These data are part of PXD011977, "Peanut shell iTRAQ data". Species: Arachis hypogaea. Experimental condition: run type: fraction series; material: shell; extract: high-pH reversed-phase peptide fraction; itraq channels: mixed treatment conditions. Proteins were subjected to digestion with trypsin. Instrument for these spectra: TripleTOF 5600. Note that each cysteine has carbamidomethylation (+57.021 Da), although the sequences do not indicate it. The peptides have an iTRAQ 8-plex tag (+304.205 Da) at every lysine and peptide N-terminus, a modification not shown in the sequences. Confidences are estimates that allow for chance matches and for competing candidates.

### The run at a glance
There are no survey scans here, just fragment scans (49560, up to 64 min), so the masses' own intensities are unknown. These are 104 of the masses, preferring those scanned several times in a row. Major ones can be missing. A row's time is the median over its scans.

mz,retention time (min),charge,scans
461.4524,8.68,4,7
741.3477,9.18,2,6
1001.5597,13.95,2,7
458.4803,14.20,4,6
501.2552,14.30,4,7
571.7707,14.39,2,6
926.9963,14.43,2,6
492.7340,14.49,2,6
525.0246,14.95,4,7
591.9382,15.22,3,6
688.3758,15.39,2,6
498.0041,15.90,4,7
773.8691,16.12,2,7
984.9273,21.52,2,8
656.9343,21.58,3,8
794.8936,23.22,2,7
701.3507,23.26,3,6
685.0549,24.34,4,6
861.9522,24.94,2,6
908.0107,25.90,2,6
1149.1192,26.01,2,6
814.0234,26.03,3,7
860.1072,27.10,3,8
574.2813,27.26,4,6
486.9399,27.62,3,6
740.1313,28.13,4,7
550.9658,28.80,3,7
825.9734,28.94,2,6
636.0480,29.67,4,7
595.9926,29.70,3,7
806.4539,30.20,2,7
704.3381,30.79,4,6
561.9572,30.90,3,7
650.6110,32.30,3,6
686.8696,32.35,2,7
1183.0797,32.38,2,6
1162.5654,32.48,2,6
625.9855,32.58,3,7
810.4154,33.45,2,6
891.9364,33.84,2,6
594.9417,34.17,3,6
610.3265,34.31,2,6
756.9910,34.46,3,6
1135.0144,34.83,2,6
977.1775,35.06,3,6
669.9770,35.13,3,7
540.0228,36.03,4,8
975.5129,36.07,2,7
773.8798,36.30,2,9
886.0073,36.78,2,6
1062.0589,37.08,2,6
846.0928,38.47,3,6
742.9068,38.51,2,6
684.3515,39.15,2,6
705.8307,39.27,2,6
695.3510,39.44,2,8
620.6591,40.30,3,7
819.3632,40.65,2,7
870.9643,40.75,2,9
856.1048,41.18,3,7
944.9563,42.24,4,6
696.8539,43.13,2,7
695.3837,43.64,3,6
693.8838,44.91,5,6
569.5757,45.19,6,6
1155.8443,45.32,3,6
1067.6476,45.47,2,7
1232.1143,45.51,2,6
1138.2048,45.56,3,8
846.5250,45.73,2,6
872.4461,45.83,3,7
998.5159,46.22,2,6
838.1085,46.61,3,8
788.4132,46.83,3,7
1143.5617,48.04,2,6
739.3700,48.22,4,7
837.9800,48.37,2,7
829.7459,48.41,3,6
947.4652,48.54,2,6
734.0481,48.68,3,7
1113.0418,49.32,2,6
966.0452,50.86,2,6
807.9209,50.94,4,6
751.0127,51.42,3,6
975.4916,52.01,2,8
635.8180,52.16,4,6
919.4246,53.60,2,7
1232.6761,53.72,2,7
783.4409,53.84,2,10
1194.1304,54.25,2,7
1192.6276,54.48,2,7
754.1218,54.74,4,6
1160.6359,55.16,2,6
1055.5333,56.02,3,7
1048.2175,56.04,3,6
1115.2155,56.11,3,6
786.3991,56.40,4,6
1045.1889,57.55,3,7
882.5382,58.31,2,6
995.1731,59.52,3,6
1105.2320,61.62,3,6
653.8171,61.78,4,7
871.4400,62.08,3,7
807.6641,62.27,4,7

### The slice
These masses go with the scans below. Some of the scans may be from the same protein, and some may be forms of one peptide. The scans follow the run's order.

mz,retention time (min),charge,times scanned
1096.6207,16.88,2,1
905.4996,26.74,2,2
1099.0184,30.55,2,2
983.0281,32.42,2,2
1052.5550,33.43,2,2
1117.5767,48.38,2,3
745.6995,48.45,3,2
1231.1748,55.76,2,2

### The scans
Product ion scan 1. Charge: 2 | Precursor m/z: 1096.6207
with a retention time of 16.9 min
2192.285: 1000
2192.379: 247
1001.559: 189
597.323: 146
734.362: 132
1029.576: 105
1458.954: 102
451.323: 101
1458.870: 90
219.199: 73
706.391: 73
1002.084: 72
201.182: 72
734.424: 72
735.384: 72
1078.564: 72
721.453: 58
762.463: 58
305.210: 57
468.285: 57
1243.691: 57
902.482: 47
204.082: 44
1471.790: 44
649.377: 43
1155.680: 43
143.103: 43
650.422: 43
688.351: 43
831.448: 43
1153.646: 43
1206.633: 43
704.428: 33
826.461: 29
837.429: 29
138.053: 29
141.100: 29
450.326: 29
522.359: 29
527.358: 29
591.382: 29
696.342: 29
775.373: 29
Top candidate: YEHPVVLTVEAQAK
P(correct): 0.99
Fragment matches:
2192.285	parent
597.323	b(2)
734.362	b(3)
1029.576	b(6)
451.323	y(1)
1458.870	y(11)
706.391	a(3)
721.453	y(4)
305.210	tag ion
468.285	b(1)
1243.691	b(8)
1471.790	b(10)
650.422	y(3)
831.448	b(4)
704.428	y(4)-NH3
522.359	y(2)

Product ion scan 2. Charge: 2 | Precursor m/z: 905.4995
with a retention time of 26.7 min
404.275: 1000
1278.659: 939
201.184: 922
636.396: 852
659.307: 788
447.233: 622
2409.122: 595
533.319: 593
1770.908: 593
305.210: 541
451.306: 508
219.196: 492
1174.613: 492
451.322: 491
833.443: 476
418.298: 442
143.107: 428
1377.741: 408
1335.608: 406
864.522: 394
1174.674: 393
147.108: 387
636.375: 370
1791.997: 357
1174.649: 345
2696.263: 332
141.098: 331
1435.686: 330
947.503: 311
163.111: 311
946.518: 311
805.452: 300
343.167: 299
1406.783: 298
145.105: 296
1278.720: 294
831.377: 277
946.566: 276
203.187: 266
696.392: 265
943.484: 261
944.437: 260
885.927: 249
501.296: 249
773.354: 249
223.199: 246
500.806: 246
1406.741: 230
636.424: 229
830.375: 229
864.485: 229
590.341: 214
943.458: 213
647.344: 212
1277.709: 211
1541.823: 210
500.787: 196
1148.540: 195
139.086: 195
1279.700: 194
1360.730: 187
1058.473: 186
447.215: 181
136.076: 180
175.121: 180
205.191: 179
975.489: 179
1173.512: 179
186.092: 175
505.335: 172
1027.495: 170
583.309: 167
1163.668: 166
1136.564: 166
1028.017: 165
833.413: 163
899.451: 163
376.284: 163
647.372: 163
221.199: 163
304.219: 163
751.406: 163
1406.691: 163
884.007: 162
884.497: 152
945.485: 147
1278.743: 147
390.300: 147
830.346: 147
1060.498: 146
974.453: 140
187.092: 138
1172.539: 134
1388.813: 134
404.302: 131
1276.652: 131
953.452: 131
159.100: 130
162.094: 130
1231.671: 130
Top candidate: VEGGWILDGQK
P(correct): 0.99
Fragment matches:
404.275	b(1)
636.396	y(3)
533.319	b(2)
305.210	tag ion
451.322	y(1)
833.443	b(5)
864.522	y(5)
1174.649	b(8)
946.518	b(6)
805.452	a(5)
1278.720	y(9) isotope
1406.741	y(10)
590.341	b(3)
1277.709	y(9)
505.335	a(2)
1163.668	y(7)
376.284	a(1)
647.372	b(4)
751.406	y(4)
1231.671	b(9)

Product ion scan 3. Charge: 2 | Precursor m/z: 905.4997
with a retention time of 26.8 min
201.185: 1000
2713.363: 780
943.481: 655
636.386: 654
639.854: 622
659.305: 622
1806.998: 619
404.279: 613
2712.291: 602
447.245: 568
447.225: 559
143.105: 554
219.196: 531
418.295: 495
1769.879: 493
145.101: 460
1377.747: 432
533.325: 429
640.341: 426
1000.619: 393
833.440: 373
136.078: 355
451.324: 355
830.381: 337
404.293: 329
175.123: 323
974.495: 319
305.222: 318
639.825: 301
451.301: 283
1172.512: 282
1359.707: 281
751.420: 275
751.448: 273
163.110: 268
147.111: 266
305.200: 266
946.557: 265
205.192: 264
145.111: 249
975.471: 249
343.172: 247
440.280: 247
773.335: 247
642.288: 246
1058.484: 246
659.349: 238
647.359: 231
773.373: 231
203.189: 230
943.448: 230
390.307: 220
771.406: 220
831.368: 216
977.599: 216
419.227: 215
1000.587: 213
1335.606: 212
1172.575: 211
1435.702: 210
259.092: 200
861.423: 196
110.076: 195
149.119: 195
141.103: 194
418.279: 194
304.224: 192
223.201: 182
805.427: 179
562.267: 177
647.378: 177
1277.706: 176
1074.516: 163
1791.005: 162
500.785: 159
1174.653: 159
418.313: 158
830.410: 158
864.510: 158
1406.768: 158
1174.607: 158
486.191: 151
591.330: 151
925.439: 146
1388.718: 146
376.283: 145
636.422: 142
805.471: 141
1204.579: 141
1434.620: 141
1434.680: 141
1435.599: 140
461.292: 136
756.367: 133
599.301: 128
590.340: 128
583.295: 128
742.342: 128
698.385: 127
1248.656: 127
Same precursor as scan 2 and at about the same time. The peaks in common include scan 2's b(5), b(8), y(1), y(3), y(4), y(5), y(9) and y(10).
Top candidate: VEGGWILDGQK
P(correct): 0.99
Fragment matches:
636.386	y(3)
404.279	b(1)
533.325	b(2)
833.440	b(5)
451.324	y(1)
1359.707	b(10)
751.420	y(4)
946.557	b(6)
647.359	b(4)
977.599	y(6)
1277.706	y(9)
1174.653	b(8)
864.510	y(5)
1406.768	y(10)
1388.718	y(10)-H2O
376.283	a(1)
590.340	b(3)

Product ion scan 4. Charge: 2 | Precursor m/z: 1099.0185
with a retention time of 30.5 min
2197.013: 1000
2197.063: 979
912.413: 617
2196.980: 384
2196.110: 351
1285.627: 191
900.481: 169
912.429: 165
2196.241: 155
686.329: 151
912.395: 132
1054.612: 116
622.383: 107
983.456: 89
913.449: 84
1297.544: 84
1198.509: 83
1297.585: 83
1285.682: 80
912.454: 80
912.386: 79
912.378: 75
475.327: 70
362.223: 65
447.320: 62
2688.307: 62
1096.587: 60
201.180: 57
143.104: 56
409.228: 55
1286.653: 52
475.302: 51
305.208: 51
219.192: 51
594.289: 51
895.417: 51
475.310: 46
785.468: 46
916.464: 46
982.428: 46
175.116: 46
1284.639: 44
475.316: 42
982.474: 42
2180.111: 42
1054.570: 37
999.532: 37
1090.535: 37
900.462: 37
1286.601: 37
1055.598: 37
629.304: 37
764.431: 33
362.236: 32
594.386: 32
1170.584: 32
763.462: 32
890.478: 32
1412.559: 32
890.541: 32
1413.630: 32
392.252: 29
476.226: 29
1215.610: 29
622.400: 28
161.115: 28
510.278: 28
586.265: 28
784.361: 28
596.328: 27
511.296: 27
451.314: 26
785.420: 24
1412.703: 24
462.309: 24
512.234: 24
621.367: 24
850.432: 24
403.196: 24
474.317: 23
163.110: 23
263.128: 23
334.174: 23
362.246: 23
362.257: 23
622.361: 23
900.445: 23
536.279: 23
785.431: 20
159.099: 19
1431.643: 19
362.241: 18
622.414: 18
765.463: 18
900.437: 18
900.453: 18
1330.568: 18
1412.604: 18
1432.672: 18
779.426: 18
Top candidate: GLFYDVGNDPEGGYYAR
P(correct): 0.99
Fragment matches:
2197.063	parent
1285.627	b(9)
900.481	b(5)
912.429	y(8)
686.329	y(6)
622.383	b(3)
1198.509	y(11)
1297.585	y(12)
447.320	a(2)
409.228	y(3)
305.208	tag ion
895.417	y(8)-NH3
785.468	b(4)
175.116	y(1)
475.316	b(2)
999.532	b(6)
1090.535	parent-NH3^2+
629.304	y(5)
362.236	b(1)
594.386	a(3)
1170.584	b(8)
1412.604	y(13)

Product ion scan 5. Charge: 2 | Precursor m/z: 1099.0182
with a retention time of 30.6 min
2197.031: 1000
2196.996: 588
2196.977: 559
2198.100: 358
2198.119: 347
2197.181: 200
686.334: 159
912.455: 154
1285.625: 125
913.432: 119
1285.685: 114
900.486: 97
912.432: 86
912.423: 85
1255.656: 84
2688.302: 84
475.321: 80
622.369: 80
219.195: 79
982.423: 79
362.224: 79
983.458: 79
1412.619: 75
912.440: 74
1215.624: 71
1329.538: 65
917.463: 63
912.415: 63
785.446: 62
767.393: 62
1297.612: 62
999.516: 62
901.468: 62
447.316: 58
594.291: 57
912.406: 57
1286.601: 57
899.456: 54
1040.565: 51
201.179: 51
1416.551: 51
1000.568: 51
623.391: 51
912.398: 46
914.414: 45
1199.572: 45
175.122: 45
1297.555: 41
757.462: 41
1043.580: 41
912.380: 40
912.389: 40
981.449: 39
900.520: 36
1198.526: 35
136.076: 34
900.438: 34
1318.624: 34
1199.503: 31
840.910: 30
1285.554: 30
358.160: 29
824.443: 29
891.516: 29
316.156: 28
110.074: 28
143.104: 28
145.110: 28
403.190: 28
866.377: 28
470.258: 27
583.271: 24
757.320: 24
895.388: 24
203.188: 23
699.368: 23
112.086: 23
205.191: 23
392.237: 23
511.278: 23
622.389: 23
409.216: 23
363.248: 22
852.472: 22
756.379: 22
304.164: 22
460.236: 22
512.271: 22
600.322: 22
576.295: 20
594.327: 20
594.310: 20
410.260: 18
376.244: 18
The same precursor as scan 4 and at about the same time. The peaks in common include scan 4's b(5), b(6), b(9), y(1), y(6), y(8), y(11) and y(13).
Top candidate: GLFYDVGNDPEGGYYAR
P(correct): 0.99
Fragment matches:
2197.031	parent
686.334	y(6)
1285.625	b(9)
900.486	b(5)
912.423	y(8)
475.321	b(2)
362.224	b(1)
1412.619	y(13)
785.446	b(4)
999.516	b(6)
447.316	a(2)
175.122	y(1)
1297.555	y(12)
757.462	a(4)
1198.526	y(11)
136.076	immonium Y
895.388	y(8)-NH3
112.086	immonium R-NH3
622.389	b(3)
409.216	y(3)

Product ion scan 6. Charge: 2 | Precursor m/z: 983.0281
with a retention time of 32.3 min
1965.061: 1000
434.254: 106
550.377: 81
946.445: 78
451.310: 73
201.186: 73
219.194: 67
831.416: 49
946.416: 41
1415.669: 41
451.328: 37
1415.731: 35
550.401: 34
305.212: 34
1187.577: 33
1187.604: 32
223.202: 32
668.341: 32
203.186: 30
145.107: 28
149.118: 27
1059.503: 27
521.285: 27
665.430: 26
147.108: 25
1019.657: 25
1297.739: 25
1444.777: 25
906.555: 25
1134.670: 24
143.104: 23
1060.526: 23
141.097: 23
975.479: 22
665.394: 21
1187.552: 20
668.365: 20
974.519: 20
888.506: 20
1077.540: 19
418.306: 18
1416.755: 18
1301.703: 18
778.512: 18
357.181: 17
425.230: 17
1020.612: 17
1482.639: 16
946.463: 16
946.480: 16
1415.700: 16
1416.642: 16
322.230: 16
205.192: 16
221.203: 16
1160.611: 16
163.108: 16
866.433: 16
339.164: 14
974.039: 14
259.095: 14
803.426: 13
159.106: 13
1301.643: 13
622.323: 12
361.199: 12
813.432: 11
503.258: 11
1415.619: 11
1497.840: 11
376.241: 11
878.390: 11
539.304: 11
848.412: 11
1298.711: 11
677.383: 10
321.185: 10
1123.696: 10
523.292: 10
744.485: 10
Top candidate: ESFYDLQLDVK
P(correct): 0.99
Fragment matches:
1965.061	parent
434.254	b(1)
550.377	y(2)
946.445	b(5)
451.310	y(1)
831.416	b(4)
305.212	tag ion
1187.577	b(7)
1059.503	b(6)
521.285	b(2)
665.430	y(3)
1019.657	y(6)
1297.739	y(8)
1444.777	y(9)
906.555	y(5)
1134.670	y(7)
668.365	b(3)
974.519	parent-NH3^2+
778.512	y(4)
357.181	internal-DLQ
1415.700	b(9)
974.039	parent-H2O^2+
803.426	a(4)
813.432	b(4)-H2O
503.258	b(2)-H2O

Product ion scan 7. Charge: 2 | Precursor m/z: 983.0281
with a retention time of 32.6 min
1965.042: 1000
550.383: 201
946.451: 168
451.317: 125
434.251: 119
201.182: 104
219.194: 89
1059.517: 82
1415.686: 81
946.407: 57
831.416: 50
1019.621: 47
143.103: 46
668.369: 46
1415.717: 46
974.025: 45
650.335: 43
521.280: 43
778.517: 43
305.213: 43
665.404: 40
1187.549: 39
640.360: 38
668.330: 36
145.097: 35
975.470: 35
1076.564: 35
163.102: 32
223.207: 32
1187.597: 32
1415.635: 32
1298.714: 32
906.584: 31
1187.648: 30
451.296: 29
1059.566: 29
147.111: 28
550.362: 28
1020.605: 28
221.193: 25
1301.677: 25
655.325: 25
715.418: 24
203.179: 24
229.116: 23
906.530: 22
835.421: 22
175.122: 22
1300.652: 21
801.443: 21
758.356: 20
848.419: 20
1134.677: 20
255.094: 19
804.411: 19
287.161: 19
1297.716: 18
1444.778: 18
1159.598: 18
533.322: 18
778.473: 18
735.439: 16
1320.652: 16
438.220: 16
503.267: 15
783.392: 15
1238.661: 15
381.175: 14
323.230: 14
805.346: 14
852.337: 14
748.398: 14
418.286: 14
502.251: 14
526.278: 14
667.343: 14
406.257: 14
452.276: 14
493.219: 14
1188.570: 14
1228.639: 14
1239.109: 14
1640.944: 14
The same precursor as scan 6 and at about the same time. The peaks in common include that scan's b(7), b(9), y(1), y(2), y(4), y(7), y(8) and y(9).
Top candidate: ESFYDLQLDVK
P(correct): 0.99
Fragment matches:
1965.042	parent
550.383	y(2)
946.451	b(5)
451.317	y(1)
434.251	b(1)
1059.517	b(6)
1415.686	b(9)
831.416	b(4)
1019.621	y(6)
668.369	b(3)
974.025	parent-H2O^2+
650.335	b(3)-H2O
521.280	b(2)
778.517	y(4)
305.213	tag ion
665.404	y(3)
640.360	a(3)
1187.597	b(7)
1301.677	b(8) isotope
906.530	y(5)
1300.652	b(8)
1134.677	y(7)
1297.716	y(8)
1444.778	y(9)
503.267	b(2)-H2O
406.257	a(1)

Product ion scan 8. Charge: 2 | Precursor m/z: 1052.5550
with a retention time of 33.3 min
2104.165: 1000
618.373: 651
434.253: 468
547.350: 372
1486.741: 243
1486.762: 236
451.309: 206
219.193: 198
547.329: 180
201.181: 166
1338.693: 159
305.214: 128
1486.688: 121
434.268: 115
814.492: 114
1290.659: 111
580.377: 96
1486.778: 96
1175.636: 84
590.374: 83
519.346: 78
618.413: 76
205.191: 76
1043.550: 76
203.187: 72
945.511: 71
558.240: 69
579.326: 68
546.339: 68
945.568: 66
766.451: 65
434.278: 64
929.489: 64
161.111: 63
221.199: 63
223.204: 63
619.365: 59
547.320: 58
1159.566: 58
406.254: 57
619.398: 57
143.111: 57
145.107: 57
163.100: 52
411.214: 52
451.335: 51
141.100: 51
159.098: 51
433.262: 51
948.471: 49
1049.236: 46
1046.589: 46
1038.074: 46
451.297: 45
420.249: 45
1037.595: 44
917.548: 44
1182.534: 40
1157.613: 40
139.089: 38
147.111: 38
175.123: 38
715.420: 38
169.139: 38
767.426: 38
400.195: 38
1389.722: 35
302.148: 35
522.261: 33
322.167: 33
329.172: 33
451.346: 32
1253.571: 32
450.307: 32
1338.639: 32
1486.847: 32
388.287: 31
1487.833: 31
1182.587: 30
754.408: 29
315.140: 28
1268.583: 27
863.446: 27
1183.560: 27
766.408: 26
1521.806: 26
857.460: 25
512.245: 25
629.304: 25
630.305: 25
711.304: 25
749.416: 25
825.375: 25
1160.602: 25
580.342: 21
Top candidate: EIAPVMTEYWEK
P(correct): 0.99
Fragment matches:
618.373	b(3)
434.253	b(1)
1486.762	y(9)
451.309	y(1)
547.329	b(2)
1338.693	b(9)
305.214	tag ion
814.492	b(5)
1290.659	y(7)
580.377	y(2)
1175.636	b(8)
590.374	a(3)
519.346	a(2)
1043.550	parent-H2O^2+
945.511	b(6)
766.451	y(3)
434.278	y(1)-NH3
929.489	y(4)
619.365	b(3) isotope
1159.566	y(6)
406.254	a(1)
1046.589	b(7)
917.548	a(6)
1157.613	b(8)-H2O
715.420	b(4)
1389.722	y(8)
749.416	y(3)-NH3

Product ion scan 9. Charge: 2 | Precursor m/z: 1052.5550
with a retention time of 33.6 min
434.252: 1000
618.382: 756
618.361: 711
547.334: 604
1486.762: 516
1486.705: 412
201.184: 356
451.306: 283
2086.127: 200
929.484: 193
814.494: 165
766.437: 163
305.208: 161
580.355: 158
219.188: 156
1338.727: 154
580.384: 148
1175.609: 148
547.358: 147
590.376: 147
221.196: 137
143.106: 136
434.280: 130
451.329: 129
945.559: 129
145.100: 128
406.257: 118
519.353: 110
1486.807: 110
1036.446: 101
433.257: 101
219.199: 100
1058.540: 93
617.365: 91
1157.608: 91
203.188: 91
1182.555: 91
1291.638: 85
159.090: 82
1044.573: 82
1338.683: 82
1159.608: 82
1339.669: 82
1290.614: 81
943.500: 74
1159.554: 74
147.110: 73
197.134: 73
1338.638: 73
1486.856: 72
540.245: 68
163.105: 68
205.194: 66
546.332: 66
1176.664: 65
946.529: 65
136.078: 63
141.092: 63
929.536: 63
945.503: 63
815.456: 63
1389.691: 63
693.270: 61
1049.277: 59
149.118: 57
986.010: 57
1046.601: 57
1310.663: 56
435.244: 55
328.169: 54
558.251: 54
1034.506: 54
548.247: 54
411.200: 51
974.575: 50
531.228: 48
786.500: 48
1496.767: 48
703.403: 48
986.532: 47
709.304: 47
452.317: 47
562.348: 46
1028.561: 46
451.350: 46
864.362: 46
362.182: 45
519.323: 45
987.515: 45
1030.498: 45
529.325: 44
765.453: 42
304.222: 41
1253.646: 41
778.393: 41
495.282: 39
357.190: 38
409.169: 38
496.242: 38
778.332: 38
The same precursor as scan 8 and at about the same time. The peaks in common include that scan's b(2), b(3), b(5), b(7), b(9), y(3), y(4) and y(9).
Top candidate: EIAPVMTEYWEK
P(correct): 0.99
Fragment matches:
434.252	b(1)
618.382	b(3)
547.334	b(2)
1486.762	y(9)
929.484	y(4)
814.494	b(5)
766.437	y(3)
305.208	tag ion
580.355	y(2)
1175.609	b(8)
590.376	a(3)
434.280	y(1)-NH3
451.329	y(1)
945.559	b(6)
406.257	a(1)
519.353	a(2)
1058.540	y(5)
1157.608	b(8)-H2O
1291.638	y(7) isotope
159.090	immonium W
1338.683	b(9)
1159.608	y(6)
1339.669	b(9) isotope
1290.614	y(7)
136.078	immonium Y
1389.691	y(8)
1046.601	b(7)
328.169	internal-PVM
558.251	internal-PVMTE
786.500	a(5)
562.348	y(2)-H2O
1028.561	b(7)-H2O
529.325	b(2)-H2O

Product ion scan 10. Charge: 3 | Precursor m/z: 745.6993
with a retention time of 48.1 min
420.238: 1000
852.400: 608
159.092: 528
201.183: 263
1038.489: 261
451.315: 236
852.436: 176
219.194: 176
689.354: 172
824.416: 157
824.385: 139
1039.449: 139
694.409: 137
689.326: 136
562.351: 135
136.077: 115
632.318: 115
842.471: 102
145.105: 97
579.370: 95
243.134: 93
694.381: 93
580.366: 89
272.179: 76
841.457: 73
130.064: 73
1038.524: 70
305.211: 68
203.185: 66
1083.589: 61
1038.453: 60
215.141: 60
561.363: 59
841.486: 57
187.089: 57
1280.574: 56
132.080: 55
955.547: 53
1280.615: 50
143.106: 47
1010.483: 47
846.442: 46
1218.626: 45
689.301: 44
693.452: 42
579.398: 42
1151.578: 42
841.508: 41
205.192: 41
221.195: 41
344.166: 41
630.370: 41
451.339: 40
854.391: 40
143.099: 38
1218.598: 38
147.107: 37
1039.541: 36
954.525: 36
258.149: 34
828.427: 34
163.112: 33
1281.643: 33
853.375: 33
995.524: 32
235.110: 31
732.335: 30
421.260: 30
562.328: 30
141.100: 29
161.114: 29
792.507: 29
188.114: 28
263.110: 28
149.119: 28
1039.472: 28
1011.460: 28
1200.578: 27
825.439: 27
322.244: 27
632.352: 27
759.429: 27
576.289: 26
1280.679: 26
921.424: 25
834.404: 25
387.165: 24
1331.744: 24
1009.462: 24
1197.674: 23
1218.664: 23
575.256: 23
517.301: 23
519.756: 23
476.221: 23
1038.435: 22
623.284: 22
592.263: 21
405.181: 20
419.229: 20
Top candidate: DPDGYWIEIFDQK at M+1
P(correct): 0.75
Fragment matches:
420.238	b(1)
852.400	b(5)
159.092	immonium W
1038.489	b(6)
451.315	y(1)
689.354	b(4)
824.416	y(4)-NH3
694.409	y(3)
562.351	y(2)-NH3
136.077	immonium Y
632.318	b(3)
579.370	y(2)
243.134	internal-IE
580.366	y(2) isotope
305.211	tag ion
1083.589	y(6)
215.141	internal-IE-CO
561.363	y(2)-H2O
841.486	y(4)
1280.615	b(8)
1010.483	a(6)
1151.578	b(7)
954.525	y(5)
732.335	internal-PDGYWI
834.404	b(5)-H2O
517.301	b(2)

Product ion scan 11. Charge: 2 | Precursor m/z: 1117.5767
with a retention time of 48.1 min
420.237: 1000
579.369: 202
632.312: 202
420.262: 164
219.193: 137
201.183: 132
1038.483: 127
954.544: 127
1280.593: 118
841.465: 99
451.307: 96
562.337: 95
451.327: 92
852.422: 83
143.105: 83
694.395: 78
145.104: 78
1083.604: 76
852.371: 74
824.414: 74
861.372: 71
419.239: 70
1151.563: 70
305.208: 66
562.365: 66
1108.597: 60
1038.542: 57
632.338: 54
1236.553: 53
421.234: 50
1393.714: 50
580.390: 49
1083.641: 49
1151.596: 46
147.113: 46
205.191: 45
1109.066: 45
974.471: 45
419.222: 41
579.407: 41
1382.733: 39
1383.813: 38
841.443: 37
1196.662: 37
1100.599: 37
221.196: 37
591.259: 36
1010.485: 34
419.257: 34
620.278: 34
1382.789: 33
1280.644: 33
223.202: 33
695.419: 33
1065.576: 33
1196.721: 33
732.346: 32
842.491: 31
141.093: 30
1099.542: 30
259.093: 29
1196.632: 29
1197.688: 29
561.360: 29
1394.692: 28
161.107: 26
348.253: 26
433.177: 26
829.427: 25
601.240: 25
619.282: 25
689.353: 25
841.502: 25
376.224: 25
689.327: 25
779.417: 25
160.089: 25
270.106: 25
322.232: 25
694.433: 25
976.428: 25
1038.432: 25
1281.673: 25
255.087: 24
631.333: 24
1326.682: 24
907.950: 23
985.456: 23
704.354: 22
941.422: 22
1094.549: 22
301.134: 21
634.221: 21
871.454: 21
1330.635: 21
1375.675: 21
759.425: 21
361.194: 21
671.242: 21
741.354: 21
Top candidate: DPDGYWIEIFDQK
P(correct): 0.99
Fragment matches:
420.237	b(1)
579.369	y(2)
632.312	b(3)
1038.483	b(6)
954.544	y(5)
1280.593	b(8)
841.465	y(4)
562.337	y(2)-NH3
451.327	y(1)
852.422	b(5)
694.395	y(3)
1083.604	y(6)
824.414	y(4)-NH3
1151.563	b(7)
305.208	tag ion
1108.597	parent-H2O^2+
421.234	b(1) isotope
1393.714	b(9)
1109.066	parent-NH3^2+
1383.813	y(8) isotope
1196.662	y(7)
1010.485	a(6)
1382.789	y(8)
1065.576	y(6)-H2O
561.360	y(2)-H2O
689.353	b(4)
270.106	internal-PDG
907.950	y(12)^2+
1375.675	b(9)-H2O

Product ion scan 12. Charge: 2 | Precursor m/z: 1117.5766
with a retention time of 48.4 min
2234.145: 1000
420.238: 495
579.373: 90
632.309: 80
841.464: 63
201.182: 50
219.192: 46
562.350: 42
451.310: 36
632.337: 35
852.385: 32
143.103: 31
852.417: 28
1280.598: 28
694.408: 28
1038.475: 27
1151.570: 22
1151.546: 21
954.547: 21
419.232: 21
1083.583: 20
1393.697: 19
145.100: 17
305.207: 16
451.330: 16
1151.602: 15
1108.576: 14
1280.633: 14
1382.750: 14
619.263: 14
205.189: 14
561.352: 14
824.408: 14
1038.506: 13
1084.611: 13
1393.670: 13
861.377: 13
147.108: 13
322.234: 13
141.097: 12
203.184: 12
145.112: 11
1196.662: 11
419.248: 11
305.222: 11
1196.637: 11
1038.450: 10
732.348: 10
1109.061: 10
The same precursor as scan 11 and at about the same time. The peaks in common include scan 11's b(8), b(9), y(2), y(3), y(4), y(5), y(6) and y(7).
Top candidate: DPDGYWIEIFDQK
P(correct): 0.99
Fragment matches:
2234.145	parent
420.238	b(1)
579.373	y(2)
632.309	b(3)
841.464	y(4)
562.350	y(2)-NH3
451.310	y(1)
852.417	b(5)
1280.598	b(8)
694.408	y(3)
1038.475	b(6)
1151.570	b(7)
954.547	y(5)
1083.583	y(6)
1393.697	b(9)
305.207	tag ion
1108.576	parent-H2O^2+
1382.750	y(8)
561.352	y(2)-H2O
824.408	y(4)-NH3
1196.662	y(7)
1109.061	parent-NH3^2+

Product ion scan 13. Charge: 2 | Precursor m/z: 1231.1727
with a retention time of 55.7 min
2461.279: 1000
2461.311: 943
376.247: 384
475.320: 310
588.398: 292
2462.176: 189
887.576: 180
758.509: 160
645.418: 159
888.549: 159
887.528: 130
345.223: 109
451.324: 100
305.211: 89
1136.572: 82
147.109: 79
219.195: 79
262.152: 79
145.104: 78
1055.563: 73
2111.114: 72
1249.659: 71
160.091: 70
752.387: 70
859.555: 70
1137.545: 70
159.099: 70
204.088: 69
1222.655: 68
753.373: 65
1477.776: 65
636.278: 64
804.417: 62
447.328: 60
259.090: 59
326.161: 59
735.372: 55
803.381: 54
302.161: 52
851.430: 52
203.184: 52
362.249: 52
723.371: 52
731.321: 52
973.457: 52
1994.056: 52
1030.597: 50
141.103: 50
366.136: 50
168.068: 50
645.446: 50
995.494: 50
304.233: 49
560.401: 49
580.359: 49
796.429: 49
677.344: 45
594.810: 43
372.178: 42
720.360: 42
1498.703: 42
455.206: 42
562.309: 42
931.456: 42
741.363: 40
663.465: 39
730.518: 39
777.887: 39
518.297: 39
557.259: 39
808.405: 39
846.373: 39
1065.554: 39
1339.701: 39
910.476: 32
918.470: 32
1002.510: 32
Top candidate: AVLGLEPNNLAALEFMEGLR
P(correct): 0.99
Fragment matches:
2461.311	parent
376.247	b(1)
475.320	b(2)
588.398	b(3)
758.509	b(5)
645.418	b(4)
887.528	b(6)
345.223	y(3)
305.211	tag ion
1136.572	y(10)
1249.659	y(11)
752.387	y(6)
859.555	a(6)
1222.655	parent-NH3^2+
1477.776	y(13)
447.328	a(2)
735.372	y(6)-NH3
560.401	a(3)
730.518	a(5)
1065.554	y(9)

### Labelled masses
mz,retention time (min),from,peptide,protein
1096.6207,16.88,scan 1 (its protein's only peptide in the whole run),YEHPVVLTVEAQAK,YbaK/aminoacyl-tRNA synthetase-associated domain-containing protein (A0A445C9R6) (rests on one peptide)
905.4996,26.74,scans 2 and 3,VEGGWILDGQK,"Acyl-coenzyme A oxidase 4, peroxisomal (A0A445AKC8)"
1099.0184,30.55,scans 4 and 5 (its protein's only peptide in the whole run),GLFYDVGNDPEGGYYAR,Exostosin GT47 domain-containing protein (A0A444ZY42) (rests on one peptide)
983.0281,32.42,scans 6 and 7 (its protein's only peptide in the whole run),ESFYDLQLDVK,ubiquitinyl hydrolase 1 (A0A445C4I0) (rests on one peptide)
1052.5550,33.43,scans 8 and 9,EIAPVMTEYWEK,"Acyl-coenzyme A oxidase 4, peroxisomal (A0A445AKC8)"
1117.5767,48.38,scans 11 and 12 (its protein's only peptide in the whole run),DPDGYWIEIFDQK,Lactoylglutathione lyase (A0A445AAF6) (rests on one peptide)
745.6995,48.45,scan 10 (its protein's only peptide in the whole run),DPDGYWIEIFDQK at M+1 (uncertain),"Lactoylglutathione lyase (A0A445AAF6), if the peptide is right (rests on one peptide)"
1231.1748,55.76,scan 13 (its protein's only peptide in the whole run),AVLGLEPNNLAALEFMEGLR,PB1 domain-containing protein (A0A445C131) (rests on one peptide)

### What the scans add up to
- Scans 2, 3, 8 and 9: 2 peptides of Acyl-coenzyme A oxidase 4, peroxisomal (Ahy_B02g061219, A0A445AKC8). These scans cover residues 73-84 and 193-203 of its 493 residues.